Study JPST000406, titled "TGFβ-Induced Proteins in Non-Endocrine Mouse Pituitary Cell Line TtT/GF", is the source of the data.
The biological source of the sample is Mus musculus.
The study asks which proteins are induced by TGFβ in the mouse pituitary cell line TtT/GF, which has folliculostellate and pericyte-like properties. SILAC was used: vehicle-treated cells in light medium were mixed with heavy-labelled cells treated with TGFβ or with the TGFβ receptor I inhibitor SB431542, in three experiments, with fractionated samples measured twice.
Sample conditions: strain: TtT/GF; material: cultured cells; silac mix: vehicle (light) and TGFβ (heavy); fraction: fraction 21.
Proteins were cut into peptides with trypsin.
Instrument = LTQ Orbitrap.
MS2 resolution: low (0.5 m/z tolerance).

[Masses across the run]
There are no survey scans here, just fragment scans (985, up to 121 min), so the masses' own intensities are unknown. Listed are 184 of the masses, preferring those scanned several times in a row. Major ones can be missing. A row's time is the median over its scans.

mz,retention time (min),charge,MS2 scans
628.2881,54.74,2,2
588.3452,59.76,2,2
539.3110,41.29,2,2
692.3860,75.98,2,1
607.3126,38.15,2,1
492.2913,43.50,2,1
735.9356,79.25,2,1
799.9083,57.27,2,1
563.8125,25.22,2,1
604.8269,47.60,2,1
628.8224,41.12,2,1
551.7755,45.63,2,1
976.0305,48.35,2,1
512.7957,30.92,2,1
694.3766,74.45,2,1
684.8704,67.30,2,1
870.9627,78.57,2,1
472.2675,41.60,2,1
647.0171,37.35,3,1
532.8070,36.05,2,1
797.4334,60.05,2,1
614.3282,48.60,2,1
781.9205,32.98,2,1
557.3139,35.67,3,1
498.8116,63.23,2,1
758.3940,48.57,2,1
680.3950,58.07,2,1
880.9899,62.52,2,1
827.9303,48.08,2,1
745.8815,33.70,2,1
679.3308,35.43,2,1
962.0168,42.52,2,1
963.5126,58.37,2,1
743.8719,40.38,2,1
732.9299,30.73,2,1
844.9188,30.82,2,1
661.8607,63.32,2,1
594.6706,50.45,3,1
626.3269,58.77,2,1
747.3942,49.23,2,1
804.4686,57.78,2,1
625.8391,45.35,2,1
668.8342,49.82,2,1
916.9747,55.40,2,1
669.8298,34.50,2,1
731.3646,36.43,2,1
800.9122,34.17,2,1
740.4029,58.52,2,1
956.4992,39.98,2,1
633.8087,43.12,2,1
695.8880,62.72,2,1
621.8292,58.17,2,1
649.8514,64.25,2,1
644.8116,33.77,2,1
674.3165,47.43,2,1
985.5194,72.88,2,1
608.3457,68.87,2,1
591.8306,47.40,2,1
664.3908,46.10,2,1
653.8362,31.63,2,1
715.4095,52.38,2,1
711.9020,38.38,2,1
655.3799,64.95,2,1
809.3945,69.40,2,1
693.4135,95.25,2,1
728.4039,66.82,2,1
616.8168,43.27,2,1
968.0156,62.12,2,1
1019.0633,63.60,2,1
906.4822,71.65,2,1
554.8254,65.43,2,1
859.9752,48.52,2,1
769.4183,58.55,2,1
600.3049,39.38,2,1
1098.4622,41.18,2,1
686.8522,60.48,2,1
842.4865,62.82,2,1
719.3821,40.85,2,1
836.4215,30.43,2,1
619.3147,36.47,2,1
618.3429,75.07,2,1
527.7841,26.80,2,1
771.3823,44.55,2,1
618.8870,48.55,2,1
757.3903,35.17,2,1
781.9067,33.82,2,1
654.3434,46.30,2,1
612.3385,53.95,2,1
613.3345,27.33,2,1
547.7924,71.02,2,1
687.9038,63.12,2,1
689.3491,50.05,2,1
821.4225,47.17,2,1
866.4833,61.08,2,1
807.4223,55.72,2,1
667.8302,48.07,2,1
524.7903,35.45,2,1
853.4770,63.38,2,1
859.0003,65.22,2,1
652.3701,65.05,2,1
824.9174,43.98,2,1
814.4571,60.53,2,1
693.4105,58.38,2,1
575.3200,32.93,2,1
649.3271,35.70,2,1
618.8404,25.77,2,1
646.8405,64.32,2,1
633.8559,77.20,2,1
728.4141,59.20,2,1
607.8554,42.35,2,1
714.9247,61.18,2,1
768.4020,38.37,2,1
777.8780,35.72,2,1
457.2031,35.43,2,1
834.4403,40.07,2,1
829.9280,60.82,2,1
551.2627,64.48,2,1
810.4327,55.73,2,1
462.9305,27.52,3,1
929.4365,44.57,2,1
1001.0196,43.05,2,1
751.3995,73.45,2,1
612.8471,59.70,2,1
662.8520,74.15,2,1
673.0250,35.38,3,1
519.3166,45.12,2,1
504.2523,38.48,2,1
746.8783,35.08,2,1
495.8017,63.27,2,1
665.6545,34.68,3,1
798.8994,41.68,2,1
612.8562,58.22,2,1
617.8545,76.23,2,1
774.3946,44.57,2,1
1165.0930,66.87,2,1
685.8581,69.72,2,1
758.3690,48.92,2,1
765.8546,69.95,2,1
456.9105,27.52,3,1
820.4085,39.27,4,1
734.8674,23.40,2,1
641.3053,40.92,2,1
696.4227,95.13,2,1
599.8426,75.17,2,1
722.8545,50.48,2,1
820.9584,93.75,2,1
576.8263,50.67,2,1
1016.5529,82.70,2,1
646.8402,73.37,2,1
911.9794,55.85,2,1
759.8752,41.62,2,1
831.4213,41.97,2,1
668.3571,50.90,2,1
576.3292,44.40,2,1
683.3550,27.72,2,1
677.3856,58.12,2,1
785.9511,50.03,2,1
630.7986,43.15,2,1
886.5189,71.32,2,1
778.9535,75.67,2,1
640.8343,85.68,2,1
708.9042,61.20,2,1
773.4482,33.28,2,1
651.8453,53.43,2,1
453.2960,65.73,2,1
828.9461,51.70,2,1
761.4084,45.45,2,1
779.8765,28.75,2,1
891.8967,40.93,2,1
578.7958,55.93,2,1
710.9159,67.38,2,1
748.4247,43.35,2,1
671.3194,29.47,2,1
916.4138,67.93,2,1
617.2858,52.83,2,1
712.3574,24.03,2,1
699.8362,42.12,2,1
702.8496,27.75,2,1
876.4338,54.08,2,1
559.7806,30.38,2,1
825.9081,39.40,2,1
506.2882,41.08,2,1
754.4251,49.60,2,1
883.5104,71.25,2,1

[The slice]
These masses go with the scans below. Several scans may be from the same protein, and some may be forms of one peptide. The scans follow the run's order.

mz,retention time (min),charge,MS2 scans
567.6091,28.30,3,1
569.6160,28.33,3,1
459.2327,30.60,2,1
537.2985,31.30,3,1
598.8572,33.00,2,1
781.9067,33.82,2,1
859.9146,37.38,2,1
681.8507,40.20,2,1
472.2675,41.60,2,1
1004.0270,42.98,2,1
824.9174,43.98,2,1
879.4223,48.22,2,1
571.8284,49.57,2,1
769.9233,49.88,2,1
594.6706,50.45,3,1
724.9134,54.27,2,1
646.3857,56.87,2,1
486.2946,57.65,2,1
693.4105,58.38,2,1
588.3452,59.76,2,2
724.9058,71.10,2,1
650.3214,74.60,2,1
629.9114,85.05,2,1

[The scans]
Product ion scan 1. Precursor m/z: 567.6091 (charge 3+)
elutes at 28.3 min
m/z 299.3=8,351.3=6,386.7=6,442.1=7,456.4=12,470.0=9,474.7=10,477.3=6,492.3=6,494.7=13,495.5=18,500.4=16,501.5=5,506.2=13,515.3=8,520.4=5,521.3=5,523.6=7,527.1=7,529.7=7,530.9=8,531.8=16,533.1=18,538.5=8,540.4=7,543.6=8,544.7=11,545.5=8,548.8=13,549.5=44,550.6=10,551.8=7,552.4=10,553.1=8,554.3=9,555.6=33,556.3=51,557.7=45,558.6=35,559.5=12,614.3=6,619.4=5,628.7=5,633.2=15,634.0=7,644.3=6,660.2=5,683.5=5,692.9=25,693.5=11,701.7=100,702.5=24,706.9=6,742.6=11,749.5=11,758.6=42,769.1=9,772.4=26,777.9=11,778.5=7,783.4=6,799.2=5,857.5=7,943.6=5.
Matched peaks: y5 557.7 | y7 701.7 | y14 2+ 758.6 | b10 2+ 529.7 | b14 2+ 742.6 | b15-H2O 2+ 769.1
Ranked matches: {"NAIHTYTQAGSHMAAK": "99%"}
From: Catalase (Cat, P24270)

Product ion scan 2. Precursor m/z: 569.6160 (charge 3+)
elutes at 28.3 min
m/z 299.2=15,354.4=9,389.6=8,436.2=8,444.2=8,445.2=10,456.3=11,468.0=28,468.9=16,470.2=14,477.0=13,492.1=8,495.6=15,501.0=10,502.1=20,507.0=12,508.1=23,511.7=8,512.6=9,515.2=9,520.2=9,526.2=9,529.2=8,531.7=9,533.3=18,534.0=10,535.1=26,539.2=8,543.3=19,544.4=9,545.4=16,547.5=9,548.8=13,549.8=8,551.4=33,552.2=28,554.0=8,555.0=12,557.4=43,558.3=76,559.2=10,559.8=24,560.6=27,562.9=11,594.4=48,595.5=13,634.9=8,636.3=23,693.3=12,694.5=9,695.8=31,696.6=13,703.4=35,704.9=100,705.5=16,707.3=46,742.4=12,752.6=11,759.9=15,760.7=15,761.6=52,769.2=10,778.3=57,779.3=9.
Compared with scan 1, the neutral mass is about 6.02 Da heavier. The peaks in common include that scan's b14 2+. Moved by the same mass, divided by the ion's charge: that scan's y7 to 707.3, y14 2+ to 761.6.
Matched peaks: y7 707.3 | y8 778.3 | y8 2+ 389.6 | y12 2+ 636.3 | y13 2+ 704.9 | y14 2+ 761.6 | b3 299.2 | b4 436.2 | b10 2+ 529.2 | b14 2+ 742.4 | y8 isotope 779.3
Ranked matches: {"NAIHTYTQAGSHMAAK[Label:13C(6)]": "99%"}
From: Catalase (Cat, P24270)

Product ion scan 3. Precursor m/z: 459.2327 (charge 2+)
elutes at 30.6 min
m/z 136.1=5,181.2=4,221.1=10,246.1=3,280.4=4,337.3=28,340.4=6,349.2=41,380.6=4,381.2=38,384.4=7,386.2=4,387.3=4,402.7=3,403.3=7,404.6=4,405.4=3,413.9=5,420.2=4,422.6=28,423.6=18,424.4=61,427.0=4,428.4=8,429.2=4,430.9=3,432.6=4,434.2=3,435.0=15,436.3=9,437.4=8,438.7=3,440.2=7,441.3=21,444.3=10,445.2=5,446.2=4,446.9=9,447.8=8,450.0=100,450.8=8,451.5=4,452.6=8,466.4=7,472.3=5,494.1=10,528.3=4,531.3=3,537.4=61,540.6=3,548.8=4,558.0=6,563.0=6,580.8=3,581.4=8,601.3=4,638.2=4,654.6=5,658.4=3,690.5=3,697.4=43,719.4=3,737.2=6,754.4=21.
Matched peaks: y1 181.2 | y3 337.3 | y4 424.4 | y5 537.4 | y6 697.4 | y6 2+ 349.2 | y7 754.4 | b2 221.1 | b3 381.2 | b4 494.1 | b6 638.2 | b7-H2O 719.4 | parent-H2O 2+ 450.0
Ranked matches: {"YGC[Carbamidomethyl]LSGVR[Label:13C(6)]": "99%"}
From: Protein RCC2 (Rcc2, Q8BK67)

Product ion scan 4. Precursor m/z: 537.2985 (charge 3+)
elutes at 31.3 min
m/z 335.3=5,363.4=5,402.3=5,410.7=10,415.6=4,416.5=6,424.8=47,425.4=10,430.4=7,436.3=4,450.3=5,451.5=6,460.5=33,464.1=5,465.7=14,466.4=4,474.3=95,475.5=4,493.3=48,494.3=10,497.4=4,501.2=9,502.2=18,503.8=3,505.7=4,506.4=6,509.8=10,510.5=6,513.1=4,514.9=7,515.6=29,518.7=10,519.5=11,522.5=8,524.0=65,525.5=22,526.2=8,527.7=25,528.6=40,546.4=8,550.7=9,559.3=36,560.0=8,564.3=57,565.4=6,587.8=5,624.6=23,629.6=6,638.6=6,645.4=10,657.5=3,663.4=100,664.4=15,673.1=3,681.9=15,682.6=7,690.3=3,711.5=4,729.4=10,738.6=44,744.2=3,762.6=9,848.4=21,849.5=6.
Matched peaks: y4 436.3 | y5 493.3 | y6 564.3 | y7 663.4 | y8 762.6 | y9 2+ 450.3 | y12 2+ 624.6 | y13 2+ 681.9 | y14 2+ 738.6 | b3 363.4 | b4 526.2 | b7 848.4 | b7 2+ 424.8 | b8 2+ 474.3 | b9 2+ 524.0 | b10 2+ 559.3 | y6-H2O 546.4 | y5 isotope 494.3 | y7 isotope 664.4 | b7 isotope 849.5
Ranked matches: {"K[Label:13C(6)]LDYGQHVVAGTPGR[Label:13C(6)]": "99%"}
From: Eukaryotic initiation factor 4A-III (Eif4a3, Q91VC3)

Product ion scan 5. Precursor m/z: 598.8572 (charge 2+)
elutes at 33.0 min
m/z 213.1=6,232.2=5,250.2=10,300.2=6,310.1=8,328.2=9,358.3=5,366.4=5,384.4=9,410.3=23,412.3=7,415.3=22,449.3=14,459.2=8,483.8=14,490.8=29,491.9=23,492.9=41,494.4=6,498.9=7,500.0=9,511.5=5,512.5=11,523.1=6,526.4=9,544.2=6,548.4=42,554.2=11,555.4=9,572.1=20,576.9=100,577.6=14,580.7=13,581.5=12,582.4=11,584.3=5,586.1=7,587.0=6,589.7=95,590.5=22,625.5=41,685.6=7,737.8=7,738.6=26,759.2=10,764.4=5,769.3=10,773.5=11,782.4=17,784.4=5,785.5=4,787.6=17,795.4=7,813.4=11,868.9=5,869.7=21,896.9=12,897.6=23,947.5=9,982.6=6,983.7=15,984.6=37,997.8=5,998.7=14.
Matched peaks: y2 250.2 | y3 384.4 | y4 512.5 | y5 625.5 | y6 738.6 | y7 869.7 | y8 998.7 | y8 2+ 500.0 | y9 2+ 548.4 | b3 328.2 | b4 459.2 | b7 813.4 | b8 947.5 | y2-H2O 232.2 | y3-H2O 366.4 | y4-H2O 494.4 | b3-H2O 310.1 | b7-H2O 795.4 | a3 300.2 | parent-H2O 2+ 589.7
Ranked matches: {"TPEMIIQK[Label:13C(6)]PK[Label:13C(6)]": "99%"}
From: AHNAK nucleoprotein (Ahnak, E9Q616)

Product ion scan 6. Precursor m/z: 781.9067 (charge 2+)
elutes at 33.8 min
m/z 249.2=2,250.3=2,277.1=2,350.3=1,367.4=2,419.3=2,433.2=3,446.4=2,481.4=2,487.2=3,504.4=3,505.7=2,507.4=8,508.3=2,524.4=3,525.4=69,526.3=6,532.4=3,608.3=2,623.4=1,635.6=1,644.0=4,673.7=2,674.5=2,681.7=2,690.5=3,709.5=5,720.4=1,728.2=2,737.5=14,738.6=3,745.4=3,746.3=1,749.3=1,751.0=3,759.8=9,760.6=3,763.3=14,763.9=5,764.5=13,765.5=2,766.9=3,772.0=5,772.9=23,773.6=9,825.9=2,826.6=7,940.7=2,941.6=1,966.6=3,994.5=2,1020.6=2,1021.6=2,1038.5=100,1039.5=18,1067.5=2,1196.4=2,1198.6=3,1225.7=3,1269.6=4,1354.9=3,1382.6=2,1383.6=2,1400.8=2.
Matched peaks: y4 525.4 | y6 737.5 | y11 2+ 644.0 | b7 826.6 | b9 1038.5 | b12 1382.6 | y4-H2O 507.4 | y10-NH3 1198.6 | b9-H2O 1020.6 | a2 249.2 | a12 1354.9 | parent-H2O 2+ 772.9 | y4 isotope 526.3 | y6 isotope 738.6 | b9 isotope 1039.5 | b12 isotope 1383.6
Ranked matches: {"YIASTQR[Label:13C(6)]PDGTWR[Label:13C(6)]": "99%"}
From: Partner of Y14 and mago (Pym1, Q8CHP5)

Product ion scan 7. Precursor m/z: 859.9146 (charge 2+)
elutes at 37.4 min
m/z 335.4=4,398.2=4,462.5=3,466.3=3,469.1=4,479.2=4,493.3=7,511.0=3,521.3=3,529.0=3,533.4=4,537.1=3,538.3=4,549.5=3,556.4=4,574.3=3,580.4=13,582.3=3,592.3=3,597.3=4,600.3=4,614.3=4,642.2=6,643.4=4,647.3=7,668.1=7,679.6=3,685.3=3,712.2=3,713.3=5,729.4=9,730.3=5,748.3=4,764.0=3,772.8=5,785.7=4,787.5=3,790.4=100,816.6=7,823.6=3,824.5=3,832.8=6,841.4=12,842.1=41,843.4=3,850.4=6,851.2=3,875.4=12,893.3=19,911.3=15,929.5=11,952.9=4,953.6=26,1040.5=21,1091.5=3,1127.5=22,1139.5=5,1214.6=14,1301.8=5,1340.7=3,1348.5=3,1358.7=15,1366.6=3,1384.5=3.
Matched peaks: y3 335.4 | y5 493.3 | y6 580.4 | y8 790.4 | y9 953.6 | y10 1040.5 | y11 1127.5 | y12 1214.6 | y13 1301.8 | y14 1358.7 | y15 2+ 729.4 | y17 2+ 816.6 | b7 592.3 | b10 929.5 | b12 1139.5 | y14-H2O 1340.7 | b7-H2O 574.3 | b9-H2O 748.3 | b10-H2O 911.3 | b15-H2O 1366.6
Ranked matches: {"SSSVGSSSSYPISSAGPR[Label:13C(6)]": "99%"}
From: Plectin (Plec, Q9QXS1)

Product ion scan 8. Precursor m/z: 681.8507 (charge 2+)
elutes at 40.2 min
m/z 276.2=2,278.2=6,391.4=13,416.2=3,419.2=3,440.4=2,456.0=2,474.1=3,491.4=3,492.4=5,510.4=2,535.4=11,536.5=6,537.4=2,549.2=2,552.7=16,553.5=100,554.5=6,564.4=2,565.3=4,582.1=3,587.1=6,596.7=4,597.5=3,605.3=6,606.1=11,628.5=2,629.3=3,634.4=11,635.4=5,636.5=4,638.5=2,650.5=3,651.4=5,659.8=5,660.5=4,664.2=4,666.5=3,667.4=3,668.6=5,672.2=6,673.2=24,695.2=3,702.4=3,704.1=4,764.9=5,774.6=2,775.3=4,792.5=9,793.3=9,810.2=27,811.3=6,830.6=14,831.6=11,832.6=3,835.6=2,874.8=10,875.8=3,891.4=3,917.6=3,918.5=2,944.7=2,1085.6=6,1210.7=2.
Matched peaks: y2 278.2 | y3 440.4 | y4 553.5 | y5 668.6 | y6 2+ 391.4 | y7 944.7 | y10 2+ 638.5 | b4 419.2 | b7 810.2 | b9 1085.6 | y4-H2O 535.4 | y5-H2O 650.5 | y5-NH3 651.4 | b5-NH3 565.3 | b7-H2O 792.5 | a6 667.4 | parent-H2O 2+ 673.2 | y4 isotope 554.5 | b7 isotope 811.3
Ranked matches: {"SGNC[Carbamidomethyl]YLDIR[Label:13C(6)]PR[Label:13C(6)]": "99%"}
From: Fibrillin-1 (Fbn1, Q61554)

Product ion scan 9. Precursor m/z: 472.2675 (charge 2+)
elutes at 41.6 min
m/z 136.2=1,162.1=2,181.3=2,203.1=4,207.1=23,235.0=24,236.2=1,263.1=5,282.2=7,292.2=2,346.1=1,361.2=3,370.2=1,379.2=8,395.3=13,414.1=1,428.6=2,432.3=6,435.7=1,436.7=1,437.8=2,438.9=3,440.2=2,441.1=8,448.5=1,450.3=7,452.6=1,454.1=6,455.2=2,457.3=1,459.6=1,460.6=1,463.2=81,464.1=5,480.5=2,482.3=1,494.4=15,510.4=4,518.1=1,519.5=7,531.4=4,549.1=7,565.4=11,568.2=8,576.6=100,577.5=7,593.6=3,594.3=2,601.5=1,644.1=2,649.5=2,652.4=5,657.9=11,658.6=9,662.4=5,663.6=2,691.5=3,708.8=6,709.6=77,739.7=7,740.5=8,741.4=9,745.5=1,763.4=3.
Matched peaks: y2 282.2 | y3 395.3 | y4 494.4 | y5 565.4 | y6 652.4 | y7 709.6 | b2 235.0 | b4 379.2 | b5 450.3 | b7 662.4 | b8 763.4 | y7-H2O 691.5 | b4-H2O 361.2 | b5-H2O 432.3 | b6-H2O 531.4 | a2 207.1 | parent-H2O 2+ 463.2 | b7 isotope 663.6
Ranked matches: {"SFGSAVLTR[Label:13C(6)]": "99%"}
From: Aquaporin-1 (Aqp1, Q02013)

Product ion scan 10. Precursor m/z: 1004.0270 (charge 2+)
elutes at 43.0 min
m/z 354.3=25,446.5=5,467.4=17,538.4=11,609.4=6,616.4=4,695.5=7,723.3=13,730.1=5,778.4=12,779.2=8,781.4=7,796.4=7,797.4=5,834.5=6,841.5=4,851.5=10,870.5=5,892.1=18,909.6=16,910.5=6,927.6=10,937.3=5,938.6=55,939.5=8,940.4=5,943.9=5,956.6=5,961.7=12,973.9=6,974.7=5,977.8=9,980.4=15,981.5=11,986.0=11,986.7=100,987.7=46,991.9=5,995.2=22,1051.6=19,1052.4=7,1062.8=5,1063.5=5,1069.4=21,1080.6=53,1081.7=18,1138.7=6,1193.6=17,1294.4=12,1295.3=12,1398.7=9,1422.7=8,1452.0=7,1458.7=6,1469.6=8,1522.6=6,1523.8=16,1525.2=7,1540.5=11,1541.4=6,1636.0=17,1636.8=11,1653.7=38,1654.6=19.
Matched peaks: y3 354.3 | y4 467.4 | y5 538.4 | y6 609.4 | y7 723.3 | y8 851.5 | y9 938.6 | y11 1080.6 | y12 1193.6 | y14 1422.7 | y15 1523.8 | b10 927.6 | b12 1069.4 | b15 1398.7 | b16 1469.6 | b18 1653.7 | y8-NH3 834.5 | y11-NH3 1063.5 | b8-H2O 695.5 | b9-H2O 796.4 | b10-H2O 909.6 | b11-H2O 980.4 | b12-H2O 1051.6 | b13-H2O 1138.7 | b17-H2O 1522.6 | b18-H2O 1636.0 | parent-H2O 2+ 995.2 | y9 isotope 939.5 | y11 isotope 1081.7 | b18 isotope 1654.6
Ranked matches: {"QAAAAATQTIAASQNAAISNK[Label:13C(6)]": "99%"}
From: Talin-2 (Tln2, Q71LX4)

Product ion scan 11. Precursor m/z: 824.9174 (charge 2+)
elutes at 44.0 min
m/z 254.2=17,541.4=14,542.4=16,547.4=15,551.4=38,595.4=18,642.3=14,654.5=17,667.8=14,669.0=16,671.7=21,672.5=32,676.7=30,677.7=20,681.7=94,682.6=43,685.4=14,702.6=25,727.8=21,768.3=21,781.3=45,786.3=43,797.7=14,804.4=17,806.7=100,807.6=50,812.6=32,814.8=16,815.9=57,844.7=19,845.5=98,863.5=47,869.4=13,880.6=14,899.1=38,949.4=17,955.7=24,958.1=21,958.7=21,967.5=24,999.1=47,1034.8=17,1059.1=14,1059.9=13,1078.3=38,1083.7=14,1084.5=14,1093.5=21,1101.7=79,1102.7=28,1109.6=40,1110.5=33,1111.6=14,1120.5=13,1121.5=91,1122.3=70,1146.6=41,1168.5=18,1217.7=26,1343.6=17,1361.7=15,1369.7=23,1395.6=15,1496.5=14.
Matched peaks: y2 254.2 | y5 595.4 | y7 845.5 | y8 958.7 | y9 1059.9 | y10 1146.6 | y11 1217.7 | b8 804.4 | b9 967.5 | b11 1168.5 | b13 1395.6 | b9-H2O 949.4 | parent-H2O 2+ 815.9
Ranked matches: {"MATQASTLYSNNITK[Label:13C(6)]": "99%"}
From: NAD(P) transhydrogenase, mitochondrial (Nnt, Q61941)

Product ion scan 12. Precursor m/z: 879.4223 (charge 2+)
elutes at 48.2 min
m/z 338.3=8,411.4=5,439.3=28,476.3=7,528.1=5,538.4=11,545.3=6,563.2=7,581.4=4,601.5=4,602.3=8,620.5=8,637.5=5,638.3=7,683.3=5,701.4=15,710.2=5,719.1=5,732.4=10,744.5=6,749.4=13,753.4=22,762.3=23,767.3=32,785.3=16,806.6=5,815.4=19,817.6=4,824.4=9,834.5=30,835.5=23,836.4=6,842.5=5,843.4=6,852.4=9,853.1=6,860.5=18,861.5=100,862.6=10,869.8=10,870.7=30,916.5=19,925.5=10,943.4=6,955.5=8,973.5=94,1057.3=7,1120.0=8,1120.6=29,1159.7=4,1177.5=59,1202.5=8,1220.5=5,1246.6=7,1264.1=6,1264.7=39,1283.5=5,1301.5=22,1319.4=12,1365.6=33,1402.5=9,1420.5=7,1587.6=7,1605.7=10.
Matched peaks: y3 338.3 | y4 439.3 | y5 538.4 | y6 701.4 | y7 815.4 | y8 916.5 | y9 973.5 | y10 1120.6 | y11 1177.5 | y12 1264.7 | y13 1365.6 | y15 2+ 762.3 | b7 638.3 | b8 785.3 | b9 842.5 | b10 943.4 | b12 1220.5 | b14 1420.5 | b16 1605.7 | y9-H2O 955.5 | y11-H2O 1159.7 | y12-H2O 1246.6 | y15-H2O 2+ 753.4 | b5-H2O 476.3 | b6-H2O 563.2 | b8-H2O 767.3 | b9-H2O 824.4 | b10-H2O 925.5 | b12-H2O 1202.5 | b13-H2O 1301.5 | b14-H2O 1402.5 | b16-H2O 1587.6 | parent-H2O 2+ 870.7
Ranked matches: {"YASATSGFGTNYVTGQK[Label:13C(6)]": "99%"}
From: 3-keto-steroid reductase/17-beta-hydroxysteroid dehydrogenase 7 (Hsd17b7, O88736)

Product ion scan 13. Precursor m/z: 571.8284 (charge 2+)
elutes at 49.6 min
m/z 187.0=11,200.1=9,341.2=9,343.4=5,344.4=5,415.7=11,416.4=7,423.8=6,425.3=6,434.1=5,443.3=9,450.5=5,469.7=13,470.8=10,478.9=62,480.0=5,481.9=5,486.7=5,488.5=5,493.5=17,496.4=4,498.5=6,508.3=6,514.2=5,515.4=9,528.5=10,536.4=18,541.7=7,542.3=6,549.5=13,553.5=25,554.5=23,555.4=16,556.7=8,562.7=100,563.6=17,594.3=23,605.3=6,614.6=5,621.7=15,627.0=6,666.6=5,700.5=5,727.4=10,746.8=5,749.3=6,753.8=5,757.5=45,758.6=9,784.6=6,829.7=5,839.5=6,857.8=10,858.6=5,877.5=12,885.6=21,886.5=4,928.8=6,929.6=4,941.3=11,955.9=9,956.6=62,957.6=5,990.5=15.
Matched peaks: y5 493.5 | y6 594.3 | y7 757.5 | y8 885.6 | y8 2+ 443.3 | y9 956.6 | y9 2+ 478.9 | y10 2+ 528.5 | b2 187.0 | b5 549.5 | b9 877.5 | b10 990.5 | parent-H2O 2+ 562.7 | y7 isotope 758.6 | y8 isotope 886.5 | y9 isotope 957.6
Ranked matches: {"SVAQYTGGIIK[Label:13C(6)]": "99%"}
From: Mitochondrial-processing peptidase subunit alpha (Pmpca, Q9DC61)

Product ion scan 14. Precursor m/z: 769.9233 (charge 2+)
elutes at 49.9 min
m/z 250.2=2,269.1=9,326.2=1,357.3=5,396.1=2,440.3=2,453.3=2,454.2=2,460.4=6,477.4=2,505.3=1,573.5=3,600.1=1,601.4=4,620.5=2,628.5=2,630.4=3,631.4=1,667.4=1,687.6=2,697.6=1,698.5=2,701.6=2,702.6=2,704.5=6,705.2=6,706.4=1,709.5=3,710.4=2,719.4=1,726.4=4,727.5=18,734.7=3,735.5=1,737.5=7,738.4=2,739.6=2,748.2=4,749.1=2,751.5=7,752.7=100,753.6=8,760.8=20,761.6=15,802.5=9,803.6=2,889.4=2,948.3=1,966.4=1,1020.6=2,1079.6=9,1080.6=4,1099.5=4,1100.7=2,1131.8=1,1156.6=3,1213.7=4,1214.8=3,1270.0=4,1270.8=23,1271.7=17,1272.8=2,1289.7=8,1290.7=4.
Matched peaks: y2 250.2 | y4 460.4 | y5 573.5 | y6 630.4 | y8 802.5 | y12 1156.6 | y13 1213.7 | y14 1270.8 | y15 2+ 704.5 | b2 269.1 | b5 440.3 | b8 737.5 | b11 966.4 | b12 1079.6 | b14 1289.7 | parent-H2O 2+ 760.8 | y6 isotope 631.4 | b8 isotope 738.4 | y8 isotope 803.6 | b12 isotope 1080.6 | y13 isotope 1214.8 | b14 isotope 1290.7
Ranked matches: {"MHGGGPTVTAGLPLPK[Label:13C(6)]": "99%"}
From: C-1-tetrahydrofolate synthase, cytoplasmic (Mthfd1, Q922D8)

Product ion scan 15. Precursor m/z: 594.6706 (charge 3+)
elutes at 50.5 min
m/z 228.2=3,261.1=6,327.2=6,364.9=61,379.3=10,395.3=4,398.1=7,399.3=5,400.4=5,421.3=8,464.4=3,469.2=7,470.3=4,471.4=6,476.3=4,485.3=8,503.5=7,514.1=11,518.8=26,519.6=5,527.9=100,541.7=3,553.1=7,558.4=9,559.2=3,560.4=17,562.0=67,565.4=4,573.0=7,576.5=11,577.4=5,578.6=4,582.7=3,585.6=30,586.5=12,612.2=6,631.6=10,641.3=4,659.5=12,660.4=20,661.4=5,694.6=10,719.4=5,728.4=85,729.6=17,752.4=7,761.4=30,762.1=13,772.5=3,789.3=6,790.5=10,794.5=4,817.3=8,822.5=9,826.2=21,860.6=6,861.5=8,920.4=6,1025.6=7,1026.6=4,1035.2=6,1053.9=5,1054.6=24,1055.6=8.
Matched peaks: y6 560.4 | y8 728.4 | y8 2+ 364.9 | y9 2+ 421.3 | y11 1025.6 | y12 2+ 562.0 | y15 2+ 694.6 | y16 2+ 761.4 | y17 2+ 826.2 | b2 261.1 | b3 395.3 | b6 660.4 | b7 2+ 379.3 | b9 2+ 471.4 | b10 1054.6 | b10 2+ 527.9 | b11 2+ 576.5 | y5-H2O 485.3 | b10-H2O 2+ 518.8 | y7 or b13-H2O 2+ 631.6 | b6 isotope 661.4 | y8 isotope 729.6 | y11 isotope 1026.6 | b10 isotope 1055.6
Ranked matches: {"MEK[Label:13C(6)]PPAPPSLPAGPPGVK[Label:13C(6)]": "99%"}
From: Splicing factor 3A subunit 2 (Sf3a2, Q62203)

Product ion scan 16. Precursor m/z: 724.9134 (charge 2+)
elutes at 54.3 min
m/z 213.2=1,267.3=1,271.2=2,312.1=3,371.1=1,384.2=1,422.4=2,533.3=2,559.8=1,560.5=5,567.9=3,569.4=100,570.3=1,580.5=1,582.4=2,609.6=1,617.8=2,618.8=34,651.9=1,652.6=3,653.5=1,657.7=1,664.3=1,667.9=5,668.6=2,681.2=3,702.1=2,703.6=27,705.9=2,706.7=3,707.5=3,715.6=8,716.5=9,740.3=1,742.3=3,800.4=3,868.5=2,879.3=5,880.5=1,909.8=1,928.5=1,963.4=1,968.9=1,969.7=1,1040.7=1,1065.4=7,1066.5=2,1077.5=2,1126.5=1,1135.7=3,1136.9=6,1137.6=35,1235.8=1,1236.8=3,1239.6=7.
Matched peaks: y8 868.5 | y11 1137.6 | y11 2+ 569.4 | y12 1236.8 | y12 2+ 618.8 | b3 312.1 | b12 1239.6 | y11-H2O 2+ 560.5 | parent-H2O 2+ 715.6
Ranked matches: {"LVVPATQC[Carbamidomethyl]GSLIGK[Label:13C(6)]": "99%"}
From: Poly(rC)-binding protein 1 (Pcbp1, P60335)

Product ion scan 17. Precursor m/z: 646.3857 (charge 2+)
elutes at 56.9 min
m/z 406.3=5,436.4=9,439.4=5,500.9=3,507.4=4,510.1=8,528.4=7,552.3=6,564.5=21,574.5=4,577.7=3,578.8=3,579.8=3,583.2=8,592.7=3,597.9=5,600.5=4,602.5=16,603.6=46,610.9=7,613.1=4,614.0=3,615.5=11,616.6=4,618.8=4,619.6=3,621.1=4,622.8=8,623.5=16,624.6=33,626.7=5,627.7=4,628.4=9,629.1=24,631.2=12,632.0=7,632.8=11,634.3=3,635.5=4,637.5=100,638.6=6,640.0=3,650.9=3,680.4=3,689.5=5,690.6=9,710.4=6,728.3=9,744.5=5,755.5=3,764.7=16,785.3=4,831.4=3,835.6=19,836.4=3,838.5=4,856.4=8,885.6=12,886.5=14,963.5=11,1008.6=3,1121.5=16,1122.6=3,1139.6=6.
Matched peaks: y4 436.4 | y5 507.4 | y6 564.5 | y8 764.7 | y9 835.6 | y10 963.5 | b6 528.4 | b8 728.3 | b9 785.3 | b10 856.4 | b13 1139.6 | b6-H2O 510.1 | b7-H2O 623.5 | b8-H2O 710.4 | b10-H2O 838.5 | b12-H2O 1008.6 | y12 or b13-H2O 1121.5 | parent-H2O 2+ 637.5 | y9 isotope 836.4
Ranked matches: {"AVGTQALSGAGLLK[Label:13C(6)]": "99%"}
From: Sorting nexin-1 (Snx1, Q9WV80)

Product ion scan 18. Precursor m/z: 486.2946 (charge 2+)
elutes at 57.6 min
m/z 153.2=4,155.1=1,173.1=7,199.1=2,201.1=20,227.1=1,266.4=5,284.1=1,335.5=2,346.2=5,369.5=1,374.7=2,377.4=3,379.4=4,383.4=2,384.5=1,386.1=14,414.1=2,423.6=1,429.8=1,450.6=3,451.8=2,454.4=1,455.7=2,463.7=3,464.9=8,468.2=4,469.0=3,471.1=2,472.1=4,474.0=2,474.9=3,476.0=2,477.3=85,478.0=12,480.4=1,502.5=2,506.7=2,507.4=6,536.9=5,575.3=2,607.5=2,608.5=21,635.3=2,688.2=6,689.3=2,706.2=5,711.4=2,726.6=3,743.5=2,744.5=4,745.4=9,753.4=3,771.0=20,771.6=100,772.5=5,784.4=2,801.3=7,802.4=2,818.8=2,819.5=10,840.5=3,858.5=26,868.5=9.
Matched peaks: y1 153.2 | y2 266.4 | y3 379.4 | y4 507.4 | y5 608.5 | y6 771.6 | y6 2+ 386.1 | y7 858.5 | b2 201.1 | b7 819.5 | y6-H2O 753.4 | y7-H2O 840.5 | b3-H2O 346.2 | a2 173.1 | parent-H2O 2+ 477.3 | y6 isotope 772.5
Ranked matches: {"LSYTQLLK[Label:13C(6)]": "99%"}
From: Plectin (Plec, Q9QXS1)

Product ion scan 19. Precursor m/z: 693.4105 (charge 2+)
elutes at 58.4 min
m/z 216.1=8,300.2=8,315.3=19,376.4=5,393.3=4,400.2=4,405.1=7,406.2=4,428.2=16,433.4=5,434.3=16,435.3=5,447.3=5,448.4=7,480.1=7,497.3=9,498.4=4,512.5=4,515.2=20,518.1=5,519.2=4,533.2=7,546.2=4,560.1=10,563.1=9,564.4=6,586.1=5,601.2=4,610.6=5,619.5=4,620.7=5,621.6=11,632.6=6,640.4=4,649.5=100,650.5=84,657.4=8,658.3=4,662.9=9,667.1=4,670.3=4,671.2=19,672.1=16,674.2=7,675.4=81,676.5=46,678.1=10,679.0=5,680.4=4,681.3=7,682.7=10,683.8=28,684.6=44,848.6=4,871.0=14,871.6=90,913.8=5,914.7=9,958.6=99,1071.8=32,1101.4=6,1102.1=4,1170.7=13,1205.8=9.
Matched peaks: y5 564.4 | y8 871.6 | y9 958.6 | y9 2+ 480.1 | y10 1071.8 | y11 1170.7 | y11 2+ 586.1 | b2 216.1 | b3 315.3 | b4 428.2 | b5 515.2 | b12 1205.8 | b5-H2O 497.3 | a4 400.2 | parent-H2O 2+ 684.6
Ranked matches: {"SQVISPPLAQAIR[Label:13C(6)]": "99%"}
From: Lamina-associated polypeptide 2, isoforms alpha/zeta (Tmpo, Q61033)

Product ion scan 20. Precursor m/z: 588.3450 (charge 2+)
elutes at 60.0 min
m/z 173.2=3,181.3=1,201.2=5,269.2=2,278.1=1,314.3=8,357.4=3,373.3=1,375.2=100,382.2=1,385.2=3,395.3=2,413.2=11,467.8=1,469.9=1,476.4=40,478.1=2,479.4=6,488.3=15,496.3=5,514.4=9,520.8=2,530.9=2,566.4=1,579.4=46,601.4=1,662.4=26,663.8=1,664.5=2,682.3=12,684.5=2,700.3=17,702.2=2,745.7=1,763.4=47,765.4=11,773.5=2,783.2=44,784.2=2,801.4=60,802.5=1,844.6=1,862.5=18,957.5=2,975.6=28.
Matched peaks: y3 375.2 | y4 476.4 | y5 662.4 | y6 763.4 | y7 862.5 | y8 975.6 | y8 2+ 488.3 | b2 201.2 | b3 314.3 | b4 413.2 | b5 514.4 | b6 700.3 | b7 801.4 | y3-H2O 357.4 | y8-H2O 957.5 | y8-H2O 2+ 479.4 | b5-H2O 496.3 | b6-H2O 682.3 | a2 173.2 | a4 385.2 | parent-H2O 2+ 579.4 | b7 isotope 802.5
Ranked matches: {"TVLVTWTPPR[Label:13C(6)]": "99%"}
From: Fibronectin (Fn1, P11276)

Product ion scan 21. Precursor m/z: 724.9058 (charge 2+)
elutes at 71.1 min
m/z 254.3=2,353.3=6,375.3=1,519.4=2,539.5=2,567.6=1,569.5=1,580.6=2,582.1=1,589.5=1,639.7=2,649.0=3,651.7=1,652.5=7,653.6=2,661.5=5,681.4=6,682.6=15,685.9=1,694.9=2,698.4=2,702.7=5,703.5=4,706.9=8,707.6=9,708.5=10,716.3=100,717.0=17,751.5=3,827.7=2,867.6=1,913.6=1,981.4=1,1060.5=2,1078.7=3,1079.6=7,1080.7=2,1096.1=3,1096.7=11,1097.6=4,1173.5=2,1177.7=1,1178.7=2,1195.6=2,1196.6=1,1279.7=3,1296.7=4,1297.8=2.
Matched peaks: y2 254.3 | y3 353.3 | y6 751.5 | b5 698.4 | b8 1096.7 | b10 1296.7 | b10 2+ 649.0 | b5-NH3 681.4 | b8-H2O 1078.7 | b8-NH3 1079.6 | b9-NH3 1178.7 | b10-NH3 1279.7 | parent-H2O 2+ 716.3 | b8-NH3 isotope 1080.7 | b8 isotope 1097.6 | b10 isotope 1297.8
Ranked matches: {"QFLFR[Label:13C(6)]PWDVTK[Label:13C(6)]": "99%"}
From: Ubiquitin-like modifier-activating enzyme 1 (Uba1, Q02053)

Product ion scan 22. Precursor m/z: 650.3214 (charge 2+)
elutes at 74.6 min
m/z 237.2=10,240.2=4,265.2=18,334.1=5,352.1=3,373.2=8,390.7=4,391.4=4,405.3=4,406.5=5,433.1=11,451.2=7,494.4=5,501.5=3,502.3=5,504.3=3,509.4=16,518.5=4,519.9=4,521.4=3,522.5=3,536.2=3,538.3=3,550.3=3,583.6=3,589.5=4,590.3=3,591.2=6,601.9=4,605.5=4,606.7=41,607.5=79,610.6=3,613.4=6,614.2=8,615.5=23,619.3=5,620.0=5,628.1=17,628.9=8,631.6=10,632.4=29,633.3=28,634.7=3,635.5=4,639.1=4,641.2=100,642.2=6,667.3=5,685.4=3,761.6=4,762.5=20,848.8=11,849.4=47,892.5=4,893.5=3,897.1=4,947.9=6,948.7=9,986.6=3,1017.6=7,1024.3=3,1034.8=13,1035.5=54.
Matched peaks: y2 240.2 | y5 615.5 | y6 762.5 | y7 849.4 | y8 948.7 | y9 1035.5 | b2 265.2 | b3 352.1 | b4 451.2 | b5 538.3 | b6 685.4 | y9-H2O 1017.6 | y9-H2O 2+ 509.4 | b3-H2O 334.1 | b4-H2O 433.1 | b6-H2O 667.3 | a2 237.2 | parent-H2O 2+ 641.2
Ranked matches: {"TYSVSFPMFSK[Label:13C(6)]": "99%"}
From: Glutathione peroxidase 7 (Gpx7, Q99LJ6)

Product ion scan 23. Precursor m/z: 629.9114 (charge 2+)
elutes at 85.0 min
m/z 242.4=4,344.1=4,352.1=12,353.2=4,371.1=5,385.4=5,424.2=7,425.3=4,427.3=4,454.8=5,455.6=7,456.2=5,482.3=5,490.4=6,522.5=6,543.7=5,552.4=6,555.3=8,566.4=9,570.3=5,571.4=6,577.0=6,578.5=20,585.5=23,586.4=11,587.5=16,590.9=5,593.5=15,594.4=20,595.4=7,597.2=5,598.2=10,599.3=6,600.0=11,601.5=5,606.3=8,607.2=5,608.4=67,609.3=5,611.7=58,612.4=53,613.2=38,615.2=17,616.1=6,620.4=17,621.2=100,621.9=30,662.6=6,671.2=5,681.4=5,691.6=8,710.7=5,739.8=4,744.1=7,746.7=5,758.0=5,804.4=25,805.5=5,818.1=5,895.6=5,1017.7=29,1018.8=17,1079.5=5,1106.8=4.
Matched peaks: y5 578.5 | y6 691.6 | y7 804.4 | y10 1017.7 | b2 242.4 | b7 681.4 | b11 1106.8 | y4-NH3 490.4 | a5 427.3 | parent-H2O 2+ 621.2 | parent-NH3 2+ 621.9 | y7 isotope 805.5 | y10 isotope 1018.8
Ranked matches: {"LQGGVLLAQILK[Label:13C(6)]": "30%"}
From: Lysosomal acid phosphatase (Acp2, P24638), if the peptide is right

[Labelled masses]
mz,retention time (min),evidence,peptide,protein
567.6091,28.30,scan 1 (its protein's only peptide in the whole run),NAIHTYTQAGSHMAAK,Cat (rests on one peptide)
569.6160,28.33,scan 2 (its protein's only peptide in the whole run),NAIHTYTQAGSHMAAK[Label:13C(6)],Cat (rests on one peptide)
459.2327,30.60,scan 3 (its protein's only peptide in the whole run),YGC[Carbamidomethyl]LSGVR[Label:13C(6)],Rcc2 (rests on one peptide)
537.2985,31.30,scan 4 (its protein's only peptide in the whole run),K[Label:13C(6)]LDYGQHVVAGTPGR[Label:13C(6)],Eif4a3 (rests on one peptide)
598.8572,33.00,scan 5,TPEMIIQK[Label:13C(6)]PK[Label:13C(6)],Ahnak
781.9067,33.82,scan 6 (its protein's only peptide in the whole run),YIASTQR[Label:13C(6)]PDGTWR[Label:13C(6)],Pym1 (rests on one peptide)
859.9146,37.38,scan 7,SSSVGSSSSYPISSAGPR[Label:13C(6)],Plec
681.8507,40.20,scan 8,SGNC[Carbamidomethyl]YLDIR[Label:13C(6)]PR[Label:13C(6)],Fbn1
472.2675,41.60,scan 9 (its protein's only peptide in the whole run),SFGSAVLTR[Label:13C(6)],Aqp1 (rests on one peptide)
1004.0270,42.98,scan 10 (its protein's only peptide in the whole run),QAAAAATQTIAASQNAAISNK[Label:13C(6)],Tln2 (rests on one peptide)
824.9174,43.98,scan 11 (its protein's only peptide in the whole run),MATQASTLYSNNITK[Label:13C(6)],Nnt (rests on one peptide)
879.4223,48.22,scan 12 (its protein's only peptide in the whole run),YASATSGFGTNYVTGQK[Label:13C(6)],Hsd17b7 (rests on one peptide)
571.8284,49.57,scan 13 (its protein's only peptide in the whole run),SVAQYTGGIIK[Label:13C(6)],Pmpca (rests on one peptide)
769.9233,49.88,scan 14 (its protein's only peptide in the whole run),MHGGGPTVTAGLPLPK[Label:13C(6)],Mthfd1 (rests on one peptide)
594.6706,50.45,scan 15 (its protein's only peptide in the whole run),MEK[Label:13C(6)]PPAPPSLPAGPPGVK[Label:13C(6)],Sf3a2 (rests on one peptide)
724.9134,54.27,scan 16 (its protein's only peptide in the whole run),LVVPATQC[Carbamidomethyl]GSLIGK[Label:13C(6)],Pcbp1 (rests on one peptide)
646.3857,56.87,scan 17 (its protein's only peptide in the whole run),AVGTQALSGAGLLK[Label:13C(6)],Snx1 (rests on one peptide)
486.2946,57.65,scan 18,LSYTQLLK[Label:13C(6)],Plec
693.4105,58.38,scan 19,SQVISPPLAQAIR[Label:13C(6)],Tmpo
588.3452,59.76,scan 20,TVLVTWTPPR[Label:13C(6)],Fn1
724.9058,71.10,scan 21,QFLFR[Label:13C(6)]PWDVTK[Label:13C(6)],Uba1
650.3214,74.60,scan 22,TYSVSFPMFSK[Label:13C(6)],Gpx7
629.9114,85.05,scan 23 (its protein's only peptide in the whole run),LQGGVLLAQILK[Label:13C(6)] (only a guess),"Acp2, if the peptide is right (rests on one peptide)"

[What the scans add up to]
- Scans 7 and 18: 2 peptides of Plectin (Plec, Q9QXS1). These scans cover residues 3999-4006 and 4391-4408 of its 4691 residues.